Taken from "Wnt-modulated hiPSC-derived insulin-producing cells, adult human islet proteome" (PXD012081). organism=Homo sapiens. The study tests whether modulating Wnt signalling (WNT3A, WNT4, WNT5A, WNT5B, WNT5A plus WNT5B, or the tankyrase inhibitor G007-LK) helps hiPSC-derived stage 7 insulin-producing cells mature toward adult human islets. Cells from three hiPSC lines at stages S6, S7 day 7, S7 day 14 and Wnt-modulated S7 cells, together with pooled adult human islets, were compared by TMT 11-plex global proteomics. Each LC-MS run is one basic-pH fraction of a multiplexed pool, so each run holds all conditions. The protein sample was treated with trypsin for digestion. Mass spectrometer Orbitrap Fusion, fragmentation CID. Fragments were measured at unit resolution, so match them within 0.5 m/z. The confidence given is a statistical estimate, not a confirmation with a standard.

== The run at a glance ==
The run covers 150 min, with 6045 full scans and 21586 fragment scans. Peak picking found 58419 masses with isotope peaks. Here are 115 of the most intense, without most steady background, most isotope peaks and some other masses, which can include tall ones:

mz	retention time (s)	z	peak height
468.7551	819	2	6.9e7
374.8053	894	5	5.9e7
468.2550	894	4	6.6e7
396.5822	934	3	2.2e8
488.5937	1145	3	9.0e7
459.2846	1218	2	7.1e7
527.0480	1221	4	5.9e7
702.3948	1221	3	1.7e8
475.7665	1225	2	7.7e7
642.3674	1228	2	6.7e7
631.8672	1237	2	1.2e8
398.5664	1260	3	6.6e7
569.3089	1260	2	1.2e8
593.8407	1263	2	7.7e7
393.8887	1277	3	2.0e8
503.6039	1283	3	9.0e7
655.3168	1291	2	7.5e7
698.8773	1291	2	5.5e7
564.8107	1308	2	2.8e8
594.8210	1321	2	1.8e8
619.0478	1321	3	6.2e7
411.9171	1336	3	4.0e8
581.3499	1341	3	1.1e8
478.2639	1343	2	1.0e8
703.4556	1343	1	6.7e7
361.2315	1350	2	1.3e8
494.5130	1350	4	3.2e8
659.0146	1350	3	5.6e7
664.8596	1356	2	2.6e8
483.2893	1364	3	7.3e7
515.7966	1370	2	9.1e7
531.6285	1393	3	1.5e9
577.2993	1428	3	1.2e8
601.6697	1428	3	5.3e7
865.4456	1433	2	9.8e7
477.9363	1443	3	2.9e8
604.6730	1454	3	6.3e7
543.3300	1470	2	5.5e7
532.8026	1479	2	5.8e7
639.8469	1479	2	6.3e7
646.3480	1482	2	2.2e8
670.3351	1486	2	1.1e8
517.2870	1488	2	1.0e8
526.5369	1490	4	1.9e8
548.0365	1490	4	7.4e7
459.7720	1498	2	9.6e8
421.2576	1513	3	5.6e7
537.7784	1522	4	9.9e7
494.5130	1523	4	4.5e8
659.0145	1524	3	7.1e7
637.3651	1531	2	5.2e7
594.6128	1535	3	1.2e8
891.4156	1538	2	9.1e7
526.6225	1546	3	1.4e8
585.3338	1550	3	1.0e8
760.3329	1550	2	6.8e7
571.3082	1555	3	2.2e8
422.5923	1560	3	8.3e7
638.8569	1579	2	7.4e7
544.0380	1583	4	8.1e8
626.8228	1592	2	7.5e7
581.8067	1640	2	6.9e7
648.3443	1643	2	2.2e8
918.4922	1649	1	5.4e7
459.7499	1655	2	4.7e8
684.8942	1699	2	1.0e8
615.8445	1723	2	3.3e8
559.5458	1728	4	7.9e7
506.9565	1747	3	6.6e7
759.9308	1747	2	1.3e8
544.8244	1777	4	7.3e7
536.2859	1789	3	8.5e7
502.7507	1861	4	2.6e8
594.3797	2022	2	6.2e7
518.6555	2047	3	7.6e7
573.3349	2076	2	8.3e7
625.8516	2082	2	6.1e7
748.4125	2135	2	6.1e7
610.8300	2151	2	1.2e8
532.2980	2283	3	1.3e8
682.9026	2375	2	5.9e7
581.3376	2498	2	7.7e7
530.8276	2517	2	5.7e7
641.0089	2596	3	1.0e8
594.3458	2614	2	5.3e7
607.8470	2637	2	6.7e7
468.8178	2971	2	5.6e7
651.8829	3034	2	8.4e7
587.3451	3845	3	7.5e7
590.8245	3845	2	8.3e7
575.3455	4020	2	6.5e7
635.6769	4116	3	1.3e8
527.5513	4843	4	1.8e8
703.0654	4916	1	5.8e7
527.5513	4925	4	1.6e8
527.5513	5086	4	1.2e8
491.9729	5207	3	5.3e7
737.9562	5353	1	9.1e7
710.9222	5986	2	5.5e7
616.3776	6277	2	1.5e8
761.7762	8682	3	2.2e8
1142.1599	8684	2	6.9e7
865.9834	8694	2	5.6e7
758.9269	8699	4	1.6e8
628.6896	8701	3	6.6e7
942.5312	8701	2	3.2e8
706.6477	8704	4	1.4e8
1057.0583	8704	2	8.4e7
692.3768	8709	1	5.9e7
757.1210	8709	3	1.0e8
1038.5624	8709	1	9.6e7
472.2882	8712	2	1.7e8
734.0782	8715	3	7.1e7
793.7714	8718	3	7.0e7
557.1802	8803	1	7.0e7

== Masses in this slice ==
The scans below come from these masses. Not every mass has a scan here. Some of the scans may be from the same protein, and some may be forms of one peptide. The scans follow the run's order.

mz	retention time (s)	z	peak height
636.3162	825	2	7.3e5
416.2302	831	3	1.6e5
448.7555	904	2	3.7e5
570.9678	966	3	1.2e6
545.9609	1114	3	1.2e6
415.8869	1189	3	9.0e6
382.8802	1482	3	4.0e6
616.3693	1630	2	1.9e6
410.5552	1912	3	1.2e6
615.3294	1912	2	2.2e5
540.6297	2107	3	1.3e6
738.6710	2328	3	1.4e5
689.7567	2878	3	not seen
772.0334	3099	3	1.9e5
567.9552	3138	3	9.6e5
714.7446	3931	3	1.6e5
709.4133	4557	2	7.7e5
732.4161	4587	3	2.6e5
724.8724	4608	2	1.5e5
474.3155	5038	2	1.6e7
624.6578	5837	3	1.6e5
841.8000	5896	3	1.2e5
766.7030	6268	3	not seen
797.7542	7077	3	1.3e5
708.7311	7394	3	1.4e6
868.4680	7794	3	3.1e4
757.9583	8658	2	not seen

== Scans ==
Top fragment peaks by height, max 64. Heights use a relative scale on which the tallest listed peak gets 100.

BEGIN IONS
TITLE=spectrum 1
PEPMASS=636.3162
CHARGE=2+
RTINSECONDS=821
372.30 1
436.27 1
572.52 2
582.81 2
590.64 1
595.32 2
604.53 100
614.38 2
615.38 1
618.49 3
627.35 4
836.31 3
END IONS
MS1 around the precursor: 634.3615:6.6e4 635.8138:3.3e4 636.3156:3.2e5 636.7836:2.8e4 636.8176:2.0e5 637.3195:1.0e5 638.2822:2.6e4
Interpreted peaks: {"prec-H2O++": 627.35, "b5": 836.31}
Match: (+229.16)-QTTFEGGM(+15.99)R
Confidence in the match: possible
From: N-acetylgalactosamine-6-sulfatase (GALNS, P34059), if the peptide is right

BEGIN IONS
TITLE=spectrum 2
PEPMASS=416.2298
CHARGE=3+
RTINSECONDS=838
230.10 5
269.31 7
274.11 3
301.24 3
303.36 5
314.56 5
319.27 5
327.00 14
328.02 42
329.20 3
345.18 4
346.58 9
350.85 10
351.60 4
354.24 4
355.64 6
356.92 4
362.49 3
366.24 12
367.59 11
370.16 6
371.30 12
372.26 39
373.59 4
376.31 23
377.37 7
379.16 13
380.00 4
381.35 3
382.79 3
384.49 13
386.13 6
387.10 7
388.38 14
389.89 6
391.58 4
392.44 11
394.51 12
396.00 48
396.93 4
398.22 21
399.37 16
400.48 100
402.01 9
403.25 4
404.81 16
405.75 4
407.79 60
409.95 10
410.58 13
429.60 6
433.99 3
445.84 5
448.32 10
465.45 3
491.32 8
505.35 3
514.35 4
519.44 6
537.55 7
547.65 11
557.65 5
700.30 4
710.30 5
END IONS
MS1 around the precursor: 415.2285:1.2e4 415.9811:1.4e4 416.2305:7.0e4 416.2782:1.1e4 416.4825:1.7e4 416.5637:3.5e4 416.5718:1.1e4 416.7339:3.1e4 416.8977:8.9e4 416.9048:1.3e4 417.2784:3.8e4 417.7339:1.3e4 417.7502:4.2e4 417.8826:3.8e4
Interpreted peaks: {"b4++": 350.85, "b1": 367.59, "b5++": 400.48, "prec-H2O+++": 410.58, "b3": 537.55, "y5": 547.65}
Match: (+229.16)-HVAYVEGSR
Confidence in the match: probable
From: Serine/threonine-protein kinase VRK3 (VRK3, Q8IV63)

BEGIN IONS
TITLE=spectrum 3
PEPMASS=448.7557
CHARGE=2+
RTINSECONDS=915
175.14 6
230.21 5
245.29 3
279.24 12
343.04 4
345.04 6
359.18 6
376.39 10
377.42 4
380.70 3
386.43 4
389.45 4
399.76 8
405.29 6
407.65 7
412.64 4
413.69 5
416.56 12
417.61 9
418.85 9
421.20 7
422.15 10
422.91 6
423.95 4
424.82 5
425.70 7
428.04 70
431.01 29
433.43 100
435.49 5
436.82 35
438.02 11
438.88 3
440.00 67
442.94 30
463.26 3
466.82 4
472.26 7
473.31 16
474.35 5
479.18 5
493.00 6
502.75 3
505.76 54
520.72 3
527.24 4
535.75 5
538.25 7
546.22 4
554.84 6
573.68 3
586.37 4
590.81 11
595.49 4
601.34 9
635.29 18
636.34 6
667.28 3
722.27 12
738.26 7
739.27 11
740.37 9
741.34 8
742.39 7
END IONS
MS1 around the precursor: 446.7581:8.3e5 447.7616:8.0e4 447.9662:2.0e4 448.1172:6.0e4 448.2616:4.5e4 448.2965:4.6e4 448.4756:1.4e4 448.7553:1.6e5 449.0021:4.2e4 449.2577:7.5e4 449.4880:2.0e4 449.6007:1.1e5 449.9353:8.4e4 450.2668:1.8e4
Interpreted peaks: no ion series assigned
Match: none found

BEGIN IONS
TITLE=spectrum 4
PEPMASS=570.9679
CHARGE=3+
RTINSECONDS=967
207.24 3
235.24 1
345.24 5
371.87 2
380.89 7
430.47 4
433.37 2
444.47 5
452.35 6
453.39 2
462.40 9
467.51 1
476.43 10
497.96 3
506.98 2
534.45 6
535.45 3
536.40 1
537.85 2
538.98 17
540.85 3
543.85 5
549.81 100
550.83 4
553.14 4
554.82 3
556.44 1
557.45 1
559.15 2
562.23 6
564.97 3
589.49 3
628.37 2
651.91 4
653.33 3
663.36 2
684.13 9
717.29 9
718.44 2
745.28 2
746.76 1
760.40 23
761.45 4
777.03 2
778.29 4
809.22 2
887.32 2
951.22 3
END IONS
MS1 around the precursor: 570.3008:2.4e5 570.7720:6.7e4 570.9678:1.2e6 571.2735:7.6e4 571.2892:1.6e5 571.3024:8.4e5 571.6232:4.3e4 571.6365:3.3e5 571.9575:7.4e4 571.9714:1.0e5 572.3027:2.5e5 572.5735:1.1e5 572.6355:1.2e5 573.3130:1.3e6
Interpreted peaks: {"b1": 345.24, "y2": 433.37, "b7++": 476.43, "y7++": 497.96, "y3": 534.45, "y3 M+1": 535.45, "b9++": 589.49, "y11++": 684.13, "b5": 717.29, "b5 M+1": 718.44, "y5": 760.40, "y5 M+1": 761.45}
Match: (+229.16)-DPAGM(+15.99)PHPETGK(+229.16)
Confidence in the match: confident
From: Bifunctional 3'-phosphoadenosine 5'-phosphosulfate synthase 1 (PAPSS1, O43252)

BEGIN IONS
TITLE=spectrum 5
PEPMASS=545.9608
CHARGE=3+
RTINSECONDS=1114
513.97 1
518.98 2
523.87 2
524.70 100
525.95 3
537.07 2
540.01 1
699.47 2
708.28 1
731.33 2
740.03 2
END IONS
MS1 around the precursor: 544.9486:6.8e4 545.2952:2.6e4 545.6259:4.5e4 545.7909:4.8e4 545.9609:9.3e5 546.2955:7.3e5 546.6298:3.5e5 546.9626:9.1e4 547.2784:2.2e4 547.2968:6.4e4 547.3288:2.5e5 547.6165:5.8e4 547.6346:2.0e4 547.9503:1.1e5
Interpreted peaks: {"b11++": 731.33}
Match: (+229.16)-QVSTAM(+15.99)AEEIRR
Confidence in the match: possible
From: Mitofusin-2 (MFN2, O95140), if the peptide is right

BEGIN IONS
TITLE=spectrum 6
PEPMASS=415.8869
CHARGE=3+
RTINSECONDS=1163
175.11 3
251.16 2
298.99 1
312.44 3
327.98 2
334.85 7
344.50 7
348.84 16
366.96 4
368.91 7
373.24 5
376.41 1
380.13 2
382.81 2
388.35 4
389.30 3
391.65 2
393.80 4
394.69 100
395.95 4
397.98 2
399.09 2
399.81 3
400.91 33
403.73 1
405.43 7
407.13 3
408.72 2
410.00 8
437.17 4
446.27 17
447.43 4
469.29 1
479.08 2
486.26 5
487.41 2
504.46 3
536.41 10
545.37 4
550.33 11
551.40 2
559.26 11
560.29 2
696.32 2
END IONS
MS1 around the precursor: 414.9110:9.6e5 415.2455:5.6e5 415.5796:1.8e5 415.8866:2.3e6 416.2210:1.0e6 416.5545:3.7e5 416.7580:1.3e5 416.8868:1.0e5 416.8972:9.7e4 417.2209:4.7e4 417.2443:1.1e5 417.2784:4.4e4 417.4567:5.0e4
Interpreted peaks: {"y1": 175.11, "b4++": 348.84, "y6++": 400.91, "y3": 437.17, "b2": 446.27, "b2 M+1": 447.43, "b7++": 536.41, "y4": 550.33, "y4 M+1": 551.40, "b3": 559.26, "b3 M+1": 560.29}
Match: (+229.16)-SELHLM(+15.99)DR
Confidence in the match: confident
From: Leucine-rich PPR motif-containing protein, mitochondrial (LRPPRC, P42704)

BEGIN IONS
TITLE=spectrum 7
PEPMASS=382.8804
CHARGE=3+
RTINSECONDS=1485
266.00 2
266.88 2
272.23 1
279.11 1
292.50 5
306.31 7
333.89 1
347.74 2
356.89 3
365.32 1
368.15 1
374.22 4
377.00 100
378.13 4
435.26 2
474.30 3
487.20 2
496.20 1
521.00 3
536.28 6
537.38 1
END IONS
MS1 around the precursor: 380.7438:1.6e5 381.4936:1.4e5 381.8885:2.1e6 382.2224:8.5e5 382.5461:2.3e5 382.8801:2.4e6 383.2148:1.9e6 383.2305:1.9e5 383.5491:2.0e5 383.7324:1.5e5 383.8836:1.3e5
Interpreted peaks: {"b3++": 306.31, "b4-H2O++": 347.74, "b4++": 356.89, "prec-H2O+++": 377.00, "y3": 435.26, "b2": 474.30, "y4": 536.28, "y4 M+1": 537.38}
Match: (+229.16)-FPHTYPR
Confidence in the match: confident
From: Platelet-derived growth factor C (PDGFC, Q9NRA1)

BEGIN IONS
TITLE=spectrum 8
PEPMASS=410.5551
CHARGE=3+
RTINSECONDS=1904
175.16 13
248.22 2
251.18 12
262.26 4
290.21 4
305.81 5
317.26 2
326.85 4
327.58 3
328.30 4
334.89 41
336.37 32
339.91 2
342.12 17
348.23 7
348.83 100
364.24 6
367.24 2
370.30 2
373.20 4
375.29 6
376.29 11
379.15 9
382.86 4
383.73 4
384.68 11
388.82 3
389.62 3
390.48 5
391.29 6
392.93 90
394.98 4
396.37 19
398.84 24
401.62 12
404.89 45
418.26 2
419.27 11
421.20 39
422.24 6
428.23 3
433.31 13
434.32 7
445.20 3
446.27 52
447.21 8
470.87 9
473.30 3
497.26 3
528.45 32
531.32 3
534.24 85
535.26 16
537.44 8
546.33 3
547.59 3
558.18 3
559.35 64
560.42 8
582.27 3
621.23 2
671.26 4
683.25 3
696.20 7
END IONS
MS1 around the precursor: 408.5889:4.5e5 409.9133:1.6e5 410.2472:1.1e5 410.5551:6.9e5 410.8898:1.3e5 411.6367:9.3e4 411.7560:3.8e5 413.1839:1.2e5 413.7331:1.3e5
Compared with scan 6, this peptide measures about 16.00 Da lighter. The peaks in common include scan 6's b2, b3, b4++ and y1. Shifted by that mass, divided by the ion's charge: that scan's b7++ to 528.45, y3 to 421.20, y4 to 534.24, y6++ to 392.93.
Interpreted peaks: {"y1": 175.16, "y2": 290.21, "b1": 317.26, "y5++": 336.37, "b4++": 348.83, "y6++": 392.93, "b5-H2O++": 396.37, "prec-H2O+++": 404.89, "a2": 418.26, "y3": 421.20, "y3 M+1": 422.24, "b2-H2O": 428.23, "b2": 446.27, "b2 M+1": 447.21, "b6++": 470.87, "b7++": 528.45, "a3": 531.32, "y4": 534.24, "y4 M+1": 535.26, "b3": 559.35, "b3 M+1": 560.42, "y5": 671.26}
Match: (+229.16)-SELHLMDR
Confidence in the match: confident
From: Leucine-rich PPR motif-containing protein, mitochondrial (LRPPRC, P42704)

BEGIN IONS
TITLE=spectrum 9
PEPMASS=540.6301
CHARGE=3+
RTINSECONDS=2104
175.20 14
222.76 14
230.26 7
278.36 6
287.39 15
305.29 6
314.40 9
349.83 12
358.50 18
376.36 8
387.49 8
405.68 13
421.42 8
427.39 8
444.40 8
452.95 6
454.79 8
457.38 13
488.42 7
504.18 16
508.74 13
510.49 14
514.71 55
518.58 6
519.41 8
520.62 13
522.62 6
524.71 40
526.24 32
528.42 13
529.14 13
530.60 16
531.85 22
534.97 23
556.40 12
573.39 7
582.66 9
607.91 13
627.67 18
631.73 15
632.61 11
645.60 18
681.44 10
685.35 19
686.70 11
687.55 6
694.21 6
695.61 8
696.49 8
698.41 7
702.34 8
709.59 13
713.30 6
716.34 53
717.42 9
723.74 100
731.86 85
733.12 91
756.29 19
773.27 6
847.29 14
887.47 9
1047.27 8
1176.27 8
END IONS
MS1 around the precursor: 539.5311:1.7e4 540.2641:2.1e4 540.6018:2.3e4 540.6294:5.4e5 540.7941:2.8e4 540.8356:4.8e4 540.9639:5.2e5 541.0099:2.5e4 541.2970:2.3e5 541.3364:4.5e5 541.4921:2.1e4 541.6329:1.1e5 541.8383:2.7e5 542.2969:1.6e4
Interpreted peaks: {"y1": 175.20, "y3++": 222.76, "y4++": 287.39, "y6++": 387.49, "y3-NH3": 427.39, "y3": 444.40, "y7++": 452.95, "b2": 457.38, "y8++": 488.42, "b8++": 524.71, "b3-H2O": 526.24, "prec-H2O+++": 534.97, "y4-NH3": 556.40, "y4": 573.39, "y10++": 582.66, "y11++": 631.73, "b10++ or b4": 645.60, "y5-NH3": 685.35, "b5-H2O": 698.41, "y5": 702.34, "b5": 716.34, "b5 M+1": 717.42, "b11++": 723.74, "y7-NH3": 887.47}
Match: (+229.16)-QVSTAMAEEIRR
Confidence in the match: confident
From: Mitofusin-2 (MFN2, O95140)

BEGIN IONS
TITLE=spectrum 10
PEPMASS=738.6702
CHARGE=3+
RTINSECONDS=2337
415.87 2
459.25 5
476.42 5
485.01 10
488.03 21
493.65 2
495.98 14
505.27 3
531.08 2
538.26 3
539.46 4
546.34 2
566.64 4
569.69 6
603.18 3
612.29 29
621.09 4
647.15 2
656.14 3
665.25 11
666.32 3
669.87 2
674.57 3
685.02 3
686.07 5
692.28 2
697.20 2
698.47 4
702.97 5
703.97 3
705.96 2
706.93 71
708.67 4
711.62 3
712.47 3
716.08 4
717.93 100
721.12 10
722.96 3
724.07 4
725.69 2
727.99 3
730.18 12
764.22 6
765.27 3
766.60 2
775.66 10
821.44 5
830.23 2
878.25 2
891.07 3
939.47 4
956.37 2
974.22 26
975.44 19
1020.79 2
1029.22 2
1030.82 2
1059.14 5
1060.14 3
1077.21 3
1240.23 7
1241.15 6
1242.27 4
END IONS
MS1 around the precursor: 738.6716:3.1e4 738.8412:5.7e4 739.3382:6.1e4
Interpreted peaks: {"b2": 459.25, "y4-NH3 or y8++": 488.03, "y5": 665.25, "y5 M+1": 666.32, "b4": 716.08, "y6": 764.22, "y6 M+1": 765.27, "b11++": 775.66, "b5": 830.23, "y14++": 878.25, "y8": 974.22, "b7": 1077.21, "b8": 1240.23, "b8 M+1": 1241.15}
Match: (+229.16)-QTPC(+57.02)NC(+57.02)SYPLVC(+57.02)DSQR
Confidence in the match: confident
From: tRNA (carboxymethyluridine(34)-5-O)-methyltransferase ALKBH8 (ALKBH8, Q96BT7)

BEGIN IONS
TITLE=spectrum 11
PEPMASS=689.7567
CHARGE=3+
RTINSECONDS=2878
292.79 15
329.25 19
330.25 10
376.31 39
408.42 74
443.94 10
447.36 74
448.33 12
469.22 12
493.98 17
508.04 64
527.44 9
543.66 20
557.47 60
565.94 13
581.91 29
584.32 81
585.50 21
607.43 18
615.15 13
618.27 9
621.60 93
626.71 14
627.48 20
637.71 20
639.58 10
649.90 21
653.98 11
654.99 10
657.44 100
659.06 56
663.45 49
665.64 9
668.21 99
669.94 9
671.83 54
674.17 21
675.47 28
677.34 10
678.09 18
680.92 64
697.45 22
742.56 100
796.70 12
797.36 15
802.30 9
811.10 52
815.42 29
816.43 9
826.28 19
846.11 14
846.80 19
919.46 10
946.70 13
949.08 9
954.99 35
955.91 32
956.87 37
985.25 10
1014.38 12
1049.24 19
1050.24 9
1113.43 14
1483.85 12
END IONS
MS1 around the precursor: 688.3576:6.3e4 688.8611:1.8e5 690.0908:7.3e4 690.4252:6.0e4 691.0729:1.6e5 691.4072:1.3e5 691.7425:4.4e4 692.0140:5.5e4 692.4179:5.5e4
Interpreted peaks: {"y3++": 292.79, "y1": 376.31, "b3++": 408.42, "b4++": 443.94, "y2": 447.36, "y2 M+1": 448.33, "b5++": 508.04, "y7++": 527.44, "b6++": 557.47, "y3": 584.32, "y3 M+1": 585.50, "b7++": 621.60, "y10-H2O++": 675.47, "y4": 697.45, "b9++": 742.56, "b10++": 811.10, "b3": 815.42, "b3 M+1": 816.43, "b11++": 846.80, "b9": 1483.85}
Match: (+229.16)-K(+229.16)LDAQVQELHAK(+229.16)
Confidence in the match: confident
From: Myosin-10 (MYH10, P35580)

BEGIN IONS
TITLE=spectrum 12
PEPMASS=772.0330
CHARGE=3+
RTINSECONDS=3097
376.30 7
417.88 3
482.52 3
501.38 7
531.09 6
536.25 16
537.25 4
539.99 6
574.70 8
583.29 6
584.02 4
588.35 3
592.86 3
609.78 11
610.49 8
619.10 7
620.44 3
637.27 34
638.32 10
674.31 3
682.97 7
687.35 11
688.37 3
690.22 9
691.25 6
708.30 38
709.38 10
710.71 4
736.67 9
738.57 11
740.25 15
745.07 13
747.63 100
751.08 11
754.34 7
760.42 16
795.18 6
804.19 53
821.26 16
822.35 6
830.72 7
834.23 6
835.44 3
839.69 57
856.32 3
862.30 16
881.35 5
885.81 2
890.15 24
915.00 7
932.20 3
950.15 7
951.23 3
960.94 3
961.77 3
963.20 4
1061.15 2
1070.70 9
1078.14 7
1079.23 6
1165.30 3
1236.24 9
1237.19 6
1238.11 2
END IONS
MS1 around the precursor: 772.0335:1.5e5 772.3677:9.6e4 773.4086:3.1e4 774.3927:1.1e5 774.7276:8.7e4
Interpreted peaks: {"b3": 501.38, "y4": 536.25, "y4 M+1": 537.25, "b9++": 583.29, "b4": 588.35, "b10-H2O++ or y11-H2O++": 609.78, "y5": 637.27, "y5 M+1": 638.32, "b5": 687.35, "b5 M+1": 688.37, "y6-H2O": 690.22, "y6": 708.30, "y6 M+1": 709.38, "b12++": 747.63, "b13++": 804.19, "y7": 821.26, "y7 M+1": 822.35, "b6": 834.23, "b14++": 839.69, "b15++": 890.15, "b18++": 1070.70, "b9": 1165.30, "y11 or b10": 1236.24}
Match: (+229.16)-GTLSVM(+15.99)EDSAQEIATC(+57.02)NSR
Confidence in the match: confident
From: Basal cell adhesion molecule (BCAM, P50895)

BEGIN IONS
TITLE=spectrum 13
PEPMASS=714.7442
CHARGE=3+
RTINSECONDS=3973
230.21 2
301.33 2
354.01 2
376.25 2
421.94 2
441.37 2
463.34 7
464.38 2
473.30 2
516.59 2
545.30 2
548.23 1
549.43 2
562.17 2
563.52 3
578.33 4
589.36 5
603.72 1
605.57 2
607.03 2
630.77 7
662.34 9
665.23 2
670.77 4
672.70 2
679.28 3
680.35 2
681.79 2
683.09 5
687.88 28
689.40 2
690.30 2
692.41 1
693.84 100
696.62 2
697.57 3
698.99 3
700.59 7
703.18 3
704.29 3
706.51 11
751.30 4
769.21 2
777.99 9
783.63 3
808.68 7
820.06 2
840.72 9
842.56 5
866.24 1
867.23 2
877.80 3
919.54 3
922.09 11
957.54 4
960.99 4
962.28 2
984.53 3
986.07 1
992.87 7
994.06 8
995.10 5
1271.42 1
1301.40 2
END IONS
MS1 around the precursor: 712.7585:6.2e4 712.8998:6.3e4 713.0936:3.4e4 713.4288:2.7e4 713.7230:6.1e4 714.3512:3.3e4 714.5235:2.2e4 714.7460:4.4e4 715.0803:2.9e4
Interpreted peaks: {"y1": 376.25, "b3++": 441.37, "y2": 463.34, "y2 M+1": 464.38, "y3": 578.33, "b8++": 662.34, "y4": 706.51, "b11++": 840.72}
Match: (+229.16)-K(+229.16)FM(+15.99)ITGGNLQDSK(+229.16)
Confidence in the match: probable
From: Deoxyribonuclease TATDN1 (TATDN1, Q6P1N9)

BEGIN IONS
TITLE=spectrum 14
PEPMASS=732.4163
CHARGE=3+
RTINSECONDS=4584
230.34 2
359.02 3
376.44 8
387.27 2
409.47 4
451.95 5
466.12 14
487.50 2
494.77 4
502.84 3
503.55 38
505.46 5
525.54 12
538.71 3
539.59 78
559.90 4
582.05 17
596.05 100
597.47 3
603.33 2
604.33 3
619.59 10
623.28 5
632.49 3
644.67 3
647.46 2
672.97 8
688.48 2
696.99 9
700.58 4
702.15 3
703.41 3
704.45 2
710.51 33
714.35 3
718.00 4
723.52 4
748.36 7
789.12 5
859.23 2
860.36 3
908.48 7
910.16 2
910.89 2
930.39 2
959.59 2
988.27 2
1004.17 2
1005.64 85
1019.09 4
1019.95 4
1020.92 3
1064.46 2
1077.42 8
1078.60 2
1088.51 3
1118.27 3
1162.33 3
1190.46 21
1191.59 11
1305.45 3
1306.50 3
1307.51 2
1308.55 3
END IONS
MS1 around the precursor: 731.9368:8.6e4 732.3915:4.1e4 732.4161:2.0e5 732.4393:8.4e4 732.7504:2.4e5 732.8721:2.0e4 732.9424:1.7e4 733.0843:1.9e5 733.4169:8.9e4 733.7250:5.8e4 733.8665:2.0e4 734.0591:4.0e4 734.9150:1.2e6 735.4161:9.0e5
Interpreted peaks: {"y1": 376.44, "b4++": 466.12, "y6++": 503.55, "y2": 505.46, "b5++": 539.59, "y7++": 559.90, "b6++": 596.05, "y3": 619.59, "b7++": 644.67, "a2": 688.48, "y4": 748.36, "b9++": 789.12, "y5": 908.48, "y6": 1005.64}
Match: (+229.16)-K(+229.16)ETLFIPC(+57.02)ENEK(+229.16)
Confidence in the match: confident
From: Peptide-N(4)-(N-acetyl-beta-glucosaminyl)asparagine amidase (NGLY1, Q96IV0)

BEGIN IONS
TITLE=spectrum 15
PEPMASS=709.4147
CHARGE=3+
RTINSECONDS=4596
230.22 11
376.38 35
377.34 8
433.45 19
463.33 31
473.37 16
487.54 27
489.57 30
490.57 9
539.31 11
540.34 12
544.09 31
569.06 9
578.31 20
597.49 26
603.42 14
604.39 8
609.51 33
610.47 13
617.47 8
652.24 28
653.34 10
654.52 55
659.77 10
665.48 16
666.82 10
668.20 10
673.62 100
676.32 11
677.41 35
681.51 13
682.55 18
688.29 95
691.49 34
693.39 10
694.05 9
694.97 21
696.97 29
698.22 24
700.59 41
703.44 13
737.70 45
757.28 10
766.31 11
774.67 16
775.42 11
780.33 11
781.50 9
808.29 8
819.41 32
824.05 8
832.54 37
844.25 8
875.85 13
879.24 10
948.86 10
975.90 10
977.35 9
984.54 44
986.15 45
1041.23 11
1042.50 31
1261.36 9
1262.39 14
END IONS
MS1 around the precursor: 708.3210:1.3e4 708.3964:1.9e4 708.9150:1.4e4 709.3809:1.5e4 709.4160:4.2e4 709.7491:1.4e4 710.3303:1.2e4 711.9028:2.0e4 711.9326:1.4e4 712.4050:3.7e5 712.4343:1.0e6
Against scan 13, the neutral mass is about 15.99 Da lighter. Recurring here: scan 13's y1, y2 and y3. Shifted by that mass, divided by the ion's charge: scan 13's b3++ to 433.45, b8++ to 654.52, b11++ to 832.54.
Interpreted peaks: {"y1": 376.38, "y1 M+1": 377.34, "b3++": 433.45, "y2": 463.33, "b5++": 540.34, "b6++": 569.06, "y3": 578.31, "b7++": 597.49, "b8++": 654.52, "y11++": 696.97, "prec-H2O+++": 703.44, "y5": 819.41, "b11++": 832.54, "b12++": 875.85}
Match: (+229.16)-K(+229.16)FMITGGNLQDSK(+229.16)
Confidence in the match: confident
From: Deoxyribonuclease TATDN1 (TATDN1, Q6P1N9)

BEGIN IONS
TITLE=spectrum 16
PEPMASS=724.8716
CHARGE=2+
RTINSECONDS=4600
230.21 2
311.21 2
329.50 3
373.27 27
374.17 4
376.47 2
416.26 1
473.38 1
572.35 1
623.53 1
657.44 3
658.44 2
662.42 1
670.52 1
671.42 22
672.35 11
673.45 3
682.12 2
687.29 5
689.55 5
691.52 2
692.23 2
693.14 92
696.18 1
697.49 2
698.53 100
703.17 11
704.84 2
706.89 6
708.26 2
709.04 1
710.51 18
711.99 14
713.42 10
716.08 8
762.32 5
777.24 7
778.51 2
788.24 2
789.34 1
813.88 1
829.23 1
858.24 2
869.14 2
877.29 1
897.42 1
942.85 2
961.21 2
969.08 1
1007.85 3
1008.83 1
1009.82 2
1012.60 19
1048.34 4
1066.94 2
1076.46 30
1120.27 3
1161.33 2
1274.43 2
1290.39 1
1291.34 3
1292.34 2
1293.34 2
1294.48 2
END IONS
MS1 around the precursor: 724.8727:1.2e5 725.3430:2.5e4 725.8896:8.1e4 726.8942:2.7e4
Interpreted peaks: {"y3": 373.27, "y3 M+1": 374.17, "prec-H2O++": 716.08, "b4": 777.24, "b7": 1076.46}
Match: (+229.16)-WM(+15.99)VDAIDPTR
Confidence in the match: probable
From: Outer mitochondrial transmembrane helix translocase (ATAD1, Q8NBU5)

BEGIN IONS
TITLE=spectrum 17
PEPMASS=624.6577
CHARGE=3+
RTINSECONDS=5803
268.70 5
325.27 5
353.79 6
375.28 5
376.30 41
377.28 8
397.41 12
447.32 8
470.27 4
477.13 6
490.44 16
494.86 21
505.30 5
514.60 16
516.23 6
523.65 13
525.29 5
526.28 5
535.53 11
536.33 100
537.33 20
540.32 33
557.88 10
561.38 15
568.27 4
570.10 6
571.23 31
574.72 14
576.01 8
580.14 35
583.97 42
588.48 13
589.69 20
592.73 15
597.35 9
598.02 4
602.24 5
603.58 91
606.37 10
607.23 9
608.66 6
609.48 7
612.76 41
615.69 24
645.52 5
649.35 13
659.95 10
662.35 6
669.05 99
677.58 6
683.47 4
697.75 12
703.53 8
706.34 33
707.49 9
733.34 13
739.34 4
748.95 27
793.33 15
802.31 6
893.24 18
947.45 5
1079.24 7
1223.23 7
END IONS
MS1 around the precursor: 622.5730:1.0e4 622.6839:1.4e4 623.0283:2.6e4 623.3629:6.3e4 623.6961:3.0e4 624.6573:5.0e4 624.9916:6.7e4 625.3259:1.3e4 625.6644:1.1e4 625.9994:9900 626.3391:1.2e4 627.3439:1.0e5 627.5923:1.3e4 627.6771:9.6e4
Interpreted peaks: {"y2++": 268.70, "y3++": 325.27, "y4++": 353.79, "y1": 376.30, "y5++": 397.41, "b6++": 447.32, "y6++ or b2": 490.44, "y2": 536.33, "y2 M+1": 537.33, "b7++": 540.32, "b3": 561.38, "y7++": 570.10, "b8-H2O++": 574.72, "b8++": 583.97, "b9-H2O++": 603.58, "b9++": 612.76, "y3": 649.35, "b10-H2O++": 659.95, "b4": 662.35, "b10++": 669.05, "y4": 706.34, "y4 M+1": 707.49, "b5": 733.34, "y5": 793.33, "b6": 893.24}
Match: (+229.16)-M(+15.99)LATAC(+57.02)WSGLC(+57.02)K(+229.16)
Confidence in the match: confident
From: U4/U6 small nuclear ribonucleoprotein Prp4 (PRPF4, O43172)

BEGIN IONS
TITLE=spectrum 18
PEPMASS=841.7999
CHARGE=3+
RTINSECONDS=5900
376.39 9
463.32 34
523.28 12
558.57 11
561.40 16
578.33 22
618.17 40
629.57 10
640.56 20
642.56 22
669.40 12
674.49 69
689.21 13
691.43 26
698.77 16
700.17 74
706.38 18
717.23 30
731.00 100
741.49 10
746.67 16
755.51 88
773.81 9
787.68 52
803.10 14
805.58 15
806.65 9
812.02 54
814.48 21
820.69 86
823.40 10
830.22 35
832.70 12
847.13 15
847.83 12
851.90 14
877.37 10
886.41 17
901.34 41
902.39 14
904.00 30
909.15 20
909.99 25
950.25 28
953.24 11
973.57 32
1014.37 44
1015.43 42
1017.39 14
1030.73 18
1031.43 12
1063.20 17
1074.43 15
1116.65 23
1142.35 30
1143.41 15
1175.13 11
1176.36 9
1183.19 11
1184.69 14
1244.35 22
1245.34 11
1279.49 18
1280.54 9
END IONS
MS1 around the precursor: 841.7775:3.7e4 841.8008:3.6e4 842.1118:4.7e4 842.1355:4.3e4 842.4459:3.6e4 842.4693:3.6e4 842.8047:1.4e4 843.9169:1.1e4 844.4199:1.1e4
Interpreted peaks: {"y1": 376.39, "y2": 463.32, "b5++ or y3-NH3": 561.40, "y3": 578.33, "b6++": 618.17, "b7++": 674.49, "y4": 706.38, "b8++": 731.00, "b9++": 787.68, "b10++": 851.90, "b11++": 909.99, "b12++": 973.57, "b13++": 1031.43, "b14++": 1074.43}
Match: (+229.16)-K(+229.16)M(+15.99)EEEILLLEDQN(+0.98)SK(+229.16)
Confidence in the match: confident
From: Myosin-10 (MYH10, P35580)

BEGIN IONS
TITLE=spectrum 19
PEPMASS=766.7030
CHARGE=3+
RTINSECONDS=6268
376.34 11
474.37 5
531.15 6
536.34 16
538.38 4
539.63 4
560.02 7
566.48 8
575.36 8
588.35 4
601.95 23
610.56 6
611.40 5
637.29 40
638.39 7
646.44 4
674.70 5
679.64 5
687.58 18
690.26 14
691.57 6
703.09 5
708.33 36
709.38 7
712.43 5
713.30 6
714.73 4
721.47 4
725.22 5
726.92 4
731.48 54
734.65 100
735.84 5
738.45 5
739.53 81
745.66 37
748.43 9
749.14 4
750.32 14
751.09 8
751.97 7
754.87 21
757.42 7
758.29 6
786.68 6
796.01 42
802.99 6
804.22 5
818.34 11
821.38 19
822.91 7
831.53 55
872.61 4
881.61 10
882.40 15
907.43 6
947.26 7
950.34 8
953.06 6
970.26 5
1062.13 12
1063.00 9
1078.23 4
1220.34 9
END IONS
Against scan 12, the neutral mass is about 15.99 Da lighter. Shared peaks include that scan's b4, b5, y4, y5, y6 and y7. Shifted by that mass, divided by the ion's charge: scan 12's b6 to 818.34, b12++ to 739.53, b13++ to 796.01, b14++ to 831.53, b15++ to 882.40.
Interpreted peaks: {"y3": 376.34, "y4": 536.34, "y10++ or b9++": 575.36, "b4": 588.35, "b10-H2O++": 601.95, "y5": 637.29, "y5 M+1": 638.39, "b5": 687.58, "y6-H2O": 690.26, "y6": 708.33, "y6 M+1": 709.38, "b12++": 739.53, "b13++": 796.01, "b6": 818.34, "y7": 821.38, "b14++": 831.53, "b15++": 882.40, "y8": 950.34}
Match: (+229.16)-GTLSVMEDSAQEIATC(+57.02)NSR
Confidence in the match: confident
From: Basal cell adhesion molecule (BCAM, P50895)

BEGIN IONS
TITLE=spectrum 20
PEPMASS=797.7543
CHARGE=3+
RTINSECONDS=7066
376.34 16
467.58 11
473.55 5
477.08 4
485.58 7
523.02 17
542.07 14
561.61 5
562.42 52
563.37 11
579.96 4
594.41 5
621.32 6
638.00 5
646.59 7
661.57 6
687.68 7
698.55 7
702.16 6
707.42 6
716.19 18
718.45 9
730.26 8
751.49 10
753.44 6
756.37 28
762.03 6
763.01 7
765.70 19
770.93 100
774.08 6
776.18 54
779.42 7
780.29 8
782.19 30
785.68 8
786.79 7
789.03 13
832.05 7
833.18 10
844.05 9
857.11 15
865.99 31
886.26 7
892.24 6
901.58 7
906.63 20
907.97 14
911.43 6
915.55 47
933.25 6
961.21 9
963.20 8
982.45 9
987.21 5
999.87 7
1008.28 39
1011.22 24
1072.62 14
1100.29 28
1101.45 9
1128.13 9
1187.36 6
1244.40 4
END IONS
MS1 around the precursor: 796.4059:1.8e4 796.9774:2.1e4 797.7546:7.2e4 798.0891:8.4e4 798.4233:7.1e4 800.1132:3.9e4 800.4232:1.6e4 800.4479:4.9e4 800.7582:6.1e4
Interpreted peaks: {"y1": 376.34, "b8-H2O++": 542.07, "y2": 562.42, "y2 M+1": 563.37, "y9++": 646.59, "y3": 661.57, "b11++": 716.19, "y4": 718.45, "y11++": 753.44, "b14-H2O++": 857.11, "b14++": 865.99, "b15-H2O++": 906.63, "b15++": 915.55, "b16++": 1008.28}
Match: (+229.16)-VSNNNQTISGWENGVWK(+229.16)
Confidence in the match: confident
From: Peptide-N(4)-(N-acetyl-beta-glucosaminyl)asparagine amidase (NGLY1, Q96IV0)

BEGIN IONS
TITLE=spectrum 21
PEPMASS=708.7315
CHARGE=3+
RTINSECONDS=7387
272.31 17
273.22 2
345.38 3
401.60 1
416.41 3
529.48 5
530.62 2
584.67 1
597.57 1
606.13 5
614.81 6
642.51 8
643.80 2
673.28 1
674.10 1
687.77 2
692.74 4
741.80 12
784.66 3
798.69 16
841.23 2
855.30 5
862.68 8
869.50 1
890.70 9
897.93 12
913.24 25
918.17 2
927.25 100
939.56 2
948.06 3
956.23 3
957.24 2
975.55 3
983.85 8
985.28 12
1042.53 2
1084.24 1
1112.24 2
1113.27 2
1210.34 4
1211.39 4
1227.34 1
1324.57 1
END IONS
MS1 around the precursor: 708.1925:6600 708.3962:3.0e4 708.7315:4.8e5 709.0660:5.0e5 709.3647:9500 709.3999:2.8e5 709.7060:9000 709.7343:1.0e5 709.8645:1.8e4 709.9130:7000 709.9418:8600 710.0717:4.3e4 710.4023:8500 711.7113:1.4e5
Interpreted peaks: {"y2": 272.31, "b1": 345.38, "b2": 416.41, "b3": 529.48, "b3 M+1": 530.62, "y11++": 614.81, "b4": 642.51, "y13++": 692.74, "b5 or y14++": 741.80, "b6": 798.69, "y16++": 855.30, "b15++": 862.68, "y17++": 890.70, "b16++": 927.25, "b17++": 975.55}
Match: (+229.16)-DALLVGVPAGSNPFREPR
Confidence in the match: confident
From: Guanine nucleotide-binding protein G(I)/G(S)/G(O) subunit gamma-10 (GNG10, P50151)

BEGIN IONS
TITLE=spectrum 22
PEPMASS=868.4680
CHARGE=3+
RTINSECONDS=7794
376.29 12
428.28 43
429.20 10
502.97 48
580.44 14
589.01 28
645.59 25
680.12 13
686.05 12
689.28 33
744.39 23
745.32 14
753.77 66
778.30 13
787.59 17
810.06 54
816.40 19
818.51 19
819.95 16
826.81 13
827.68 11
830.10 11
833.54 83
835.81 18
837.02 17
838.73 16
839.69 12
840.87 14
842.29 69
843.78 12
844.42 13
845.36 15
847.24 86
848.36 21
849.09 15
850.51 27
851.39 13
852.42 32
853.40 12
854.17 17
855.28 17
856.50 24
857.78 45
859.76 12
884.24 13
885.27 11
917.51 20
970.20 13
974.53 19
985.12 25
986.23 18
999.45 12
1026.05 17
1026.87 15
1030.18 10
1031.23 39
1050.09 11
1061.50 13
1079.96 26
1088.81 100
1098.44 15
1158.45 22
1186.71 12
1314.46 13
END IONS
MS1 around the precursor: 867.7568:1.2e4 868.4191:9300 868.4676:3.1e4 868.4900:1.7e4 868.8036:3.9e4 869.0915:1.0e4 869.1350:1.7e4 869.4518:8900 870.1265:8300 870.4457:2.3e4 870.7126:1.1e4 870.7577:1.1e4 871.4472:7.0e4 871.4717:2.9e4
Interpreted peaks: {"y4": 428.28, "y4 M+1": 429.20, "b5++": 502.97, "b7++": 589.01, "b8++": 645.59, "b9++": 689.28, "b10++": 753.77, "b11++": 810.06, "b3": 818.51, "y16++": 857.78, "b13++": 917.51, "b14++": 974.53, "b15++": 1031.23, "b16++": 1088.81, "y10": 1098.44, "b18++": 1186.71}
Match: (+229.16)-K(+229.16)AC(+57.02)ADATLSQ(+0.98)ITNNIDPVGR
Confidence in the match: probable
Close rivals: (+229.16)-K(+229.16)AC(+57.02)ADATLSQITN(+0.98)NIDPVGR (unlikely)
From: Guanine nucleotide-binding protein G(I)/G(S)/G(T) subunit beta-1 (GNB1, P62873)

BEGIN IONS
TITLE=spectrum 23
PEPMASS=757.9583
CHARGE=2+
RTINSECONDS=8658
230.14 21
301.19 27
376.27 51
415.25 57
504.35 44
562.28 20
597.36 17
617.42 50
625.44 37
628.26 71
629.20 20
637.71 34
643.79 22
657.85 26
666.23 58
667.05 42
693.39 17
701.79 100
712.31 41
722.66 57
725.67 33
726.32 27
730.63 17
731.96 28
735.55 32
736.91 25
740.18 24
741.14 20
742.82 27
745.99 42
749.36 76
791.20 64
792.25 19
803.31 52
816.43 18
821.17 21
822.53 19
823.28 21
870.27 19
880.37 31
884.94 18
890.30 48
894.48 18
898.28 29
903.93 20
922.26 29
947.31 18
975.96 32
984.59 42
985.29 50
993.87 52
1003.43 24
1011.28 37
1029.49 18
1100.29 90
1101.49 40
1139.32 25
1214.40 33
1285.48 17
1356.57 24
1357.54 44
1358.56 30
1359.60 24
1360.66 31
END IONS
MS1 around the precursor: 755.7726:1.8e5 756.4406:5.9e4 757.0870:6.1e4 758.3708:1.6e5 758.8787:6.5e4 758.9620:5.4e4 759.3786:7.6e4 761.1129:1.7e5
Interpreted peaks: {"b1": 301.19, "y1": 376.27, "b2": 415.25, "y2": 504.35, "y3": 617.42, "b4": 625.44, "b5": 712.31, "y4": 803.31, "b6-H2O": 880.37, "y5": 890.30, "b6": 898.28, "y6": 1003.43, "y7": 1100.29, "y7 M+1": 1101.49, "b8": 1139.32, "y8": 1214.40}
Match: (+229.16)-ANPLSWIQK(+229.16)
Confidence in the match: confident
From: Disco-interacting protein 2 homolog A (DIP2A, Q14689)

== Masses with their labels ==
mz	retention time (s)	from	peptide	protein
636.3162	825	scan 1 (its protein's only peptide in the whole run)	(+229.16)-QTTFEGGM(+15.99)R (uncertain)	GALNS, if the peptide is right (rests on one peptide)
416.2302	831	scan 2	(+229.16)-HVAYVEGSR	VRK3
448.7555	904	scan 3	not assigned	-
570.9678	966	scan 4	(+229.16)-DPAGM(+15.99)PHPETGK(+229.16)	PAPSS1
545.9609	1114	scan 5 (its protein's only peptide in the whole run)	(+229.16)-QVSTAM(+15.99)AEEIRR (uncertain)	MFN2, if the peptide is right (rests on one peptide)
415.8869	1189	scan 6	(+229.16)-SELHLM(+15.99)DR	LRPPRC
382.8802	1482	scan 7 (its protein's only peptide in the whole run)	(+229.16)-FPHTYPR	PDGFC (rests on one peptide)
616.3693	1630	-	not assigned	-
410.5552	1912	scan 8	(+229.16)-SELHLMDR	LRPPRC
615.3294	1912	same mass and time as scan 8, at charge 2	(+229.16)-SELHLMDR	LRPPRC
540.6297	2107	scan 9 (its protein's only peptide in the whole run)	(+229.16)-QVSTAMAEEIRR	MFN2 (rests on one peptide)
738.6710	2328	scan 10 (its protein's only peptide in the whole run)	(+229.16)-QTPC(+57.02)NC(+57.02)SYPLVC(+57.02)DSQR	ALKBH8 (rests on one peptide)
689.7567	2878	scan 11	(+229.16)-K(+229.16)LDAQVQELHAK(+229.16)	MYH10
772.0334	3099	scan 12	(+229.16)-GTLSVM(+15.99)EDSAQEIATC(+57.02)NSR	BCAM
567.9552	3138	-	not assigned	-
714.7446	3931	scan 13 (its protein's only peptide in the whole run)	(+229.16)-K(+229.16)FM(+15.99)ITGGNLQDSK(+229.16)	TATDN1 (rests on one peptide)
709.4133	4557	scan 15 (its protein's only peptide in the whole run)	(+229.16)-K(+229.16)FMITGGNLQDSK(+229.16)	TATDN1 (rests on one peptide)
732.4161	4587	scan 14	(+229.16)-K(+229.16)ETLFIPC(+57.02)ENEK(+229.16)	NGLY1
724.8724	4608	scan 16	(+229.16)-WM(+15.99)VDAIDPTR	ATAD1
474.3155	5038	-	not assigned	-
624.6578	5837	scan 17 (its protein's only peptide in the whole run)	(+229.16)-M(+15.99)LATAC(+57.02)WSGLC(+57.02)K(+229.16)	PRPF4 (rests on one peptide)
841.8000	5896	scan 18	(+229.16)-K(+229.16)M(+15.99)EEEILLLEDQN(+0.98)SK(+229.16)	MYH10
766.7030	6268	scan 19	(+229.16)-GTLSVMEDSAQEIATC(+57.02)NSR	BCAM
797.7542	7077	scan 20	(+229.16)-VSNNNQTISGWENGVWK(+229.16)	NGLY1
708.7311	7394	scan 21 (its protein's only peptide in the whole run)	(+229.16)-DALLVGVPAGSNPFREPR	GNG10 (rests on one peptide)
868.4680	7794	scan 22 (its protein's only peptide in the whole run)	(+229.16)-K(+229.16)AC(+57.02)ADATLSQ(+0.98)ITNNIDPVGR (site uncertain)	GNB1 (rests on one peptide)
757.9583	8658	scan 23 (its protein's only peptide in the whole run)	(+229.16)-ANPLSWIQK(+229.16)	DIP2A (rests on one peptide)

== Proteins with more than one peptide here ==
- Scans 11 and 18: 2 peptides of Myosin-10 (MYH10, P35580). These scans cover residues 982-996 and 1256-1267 of its 1976 residues.
- Scans 14 and 20: 2 peptides of Peptide-N(4)-(N-acetyl-beta-glucosaminyl)asparagine amidase (NGLY1, Q96IV0). These scans cover residues 477-488 and 507-523 of its 654 residues.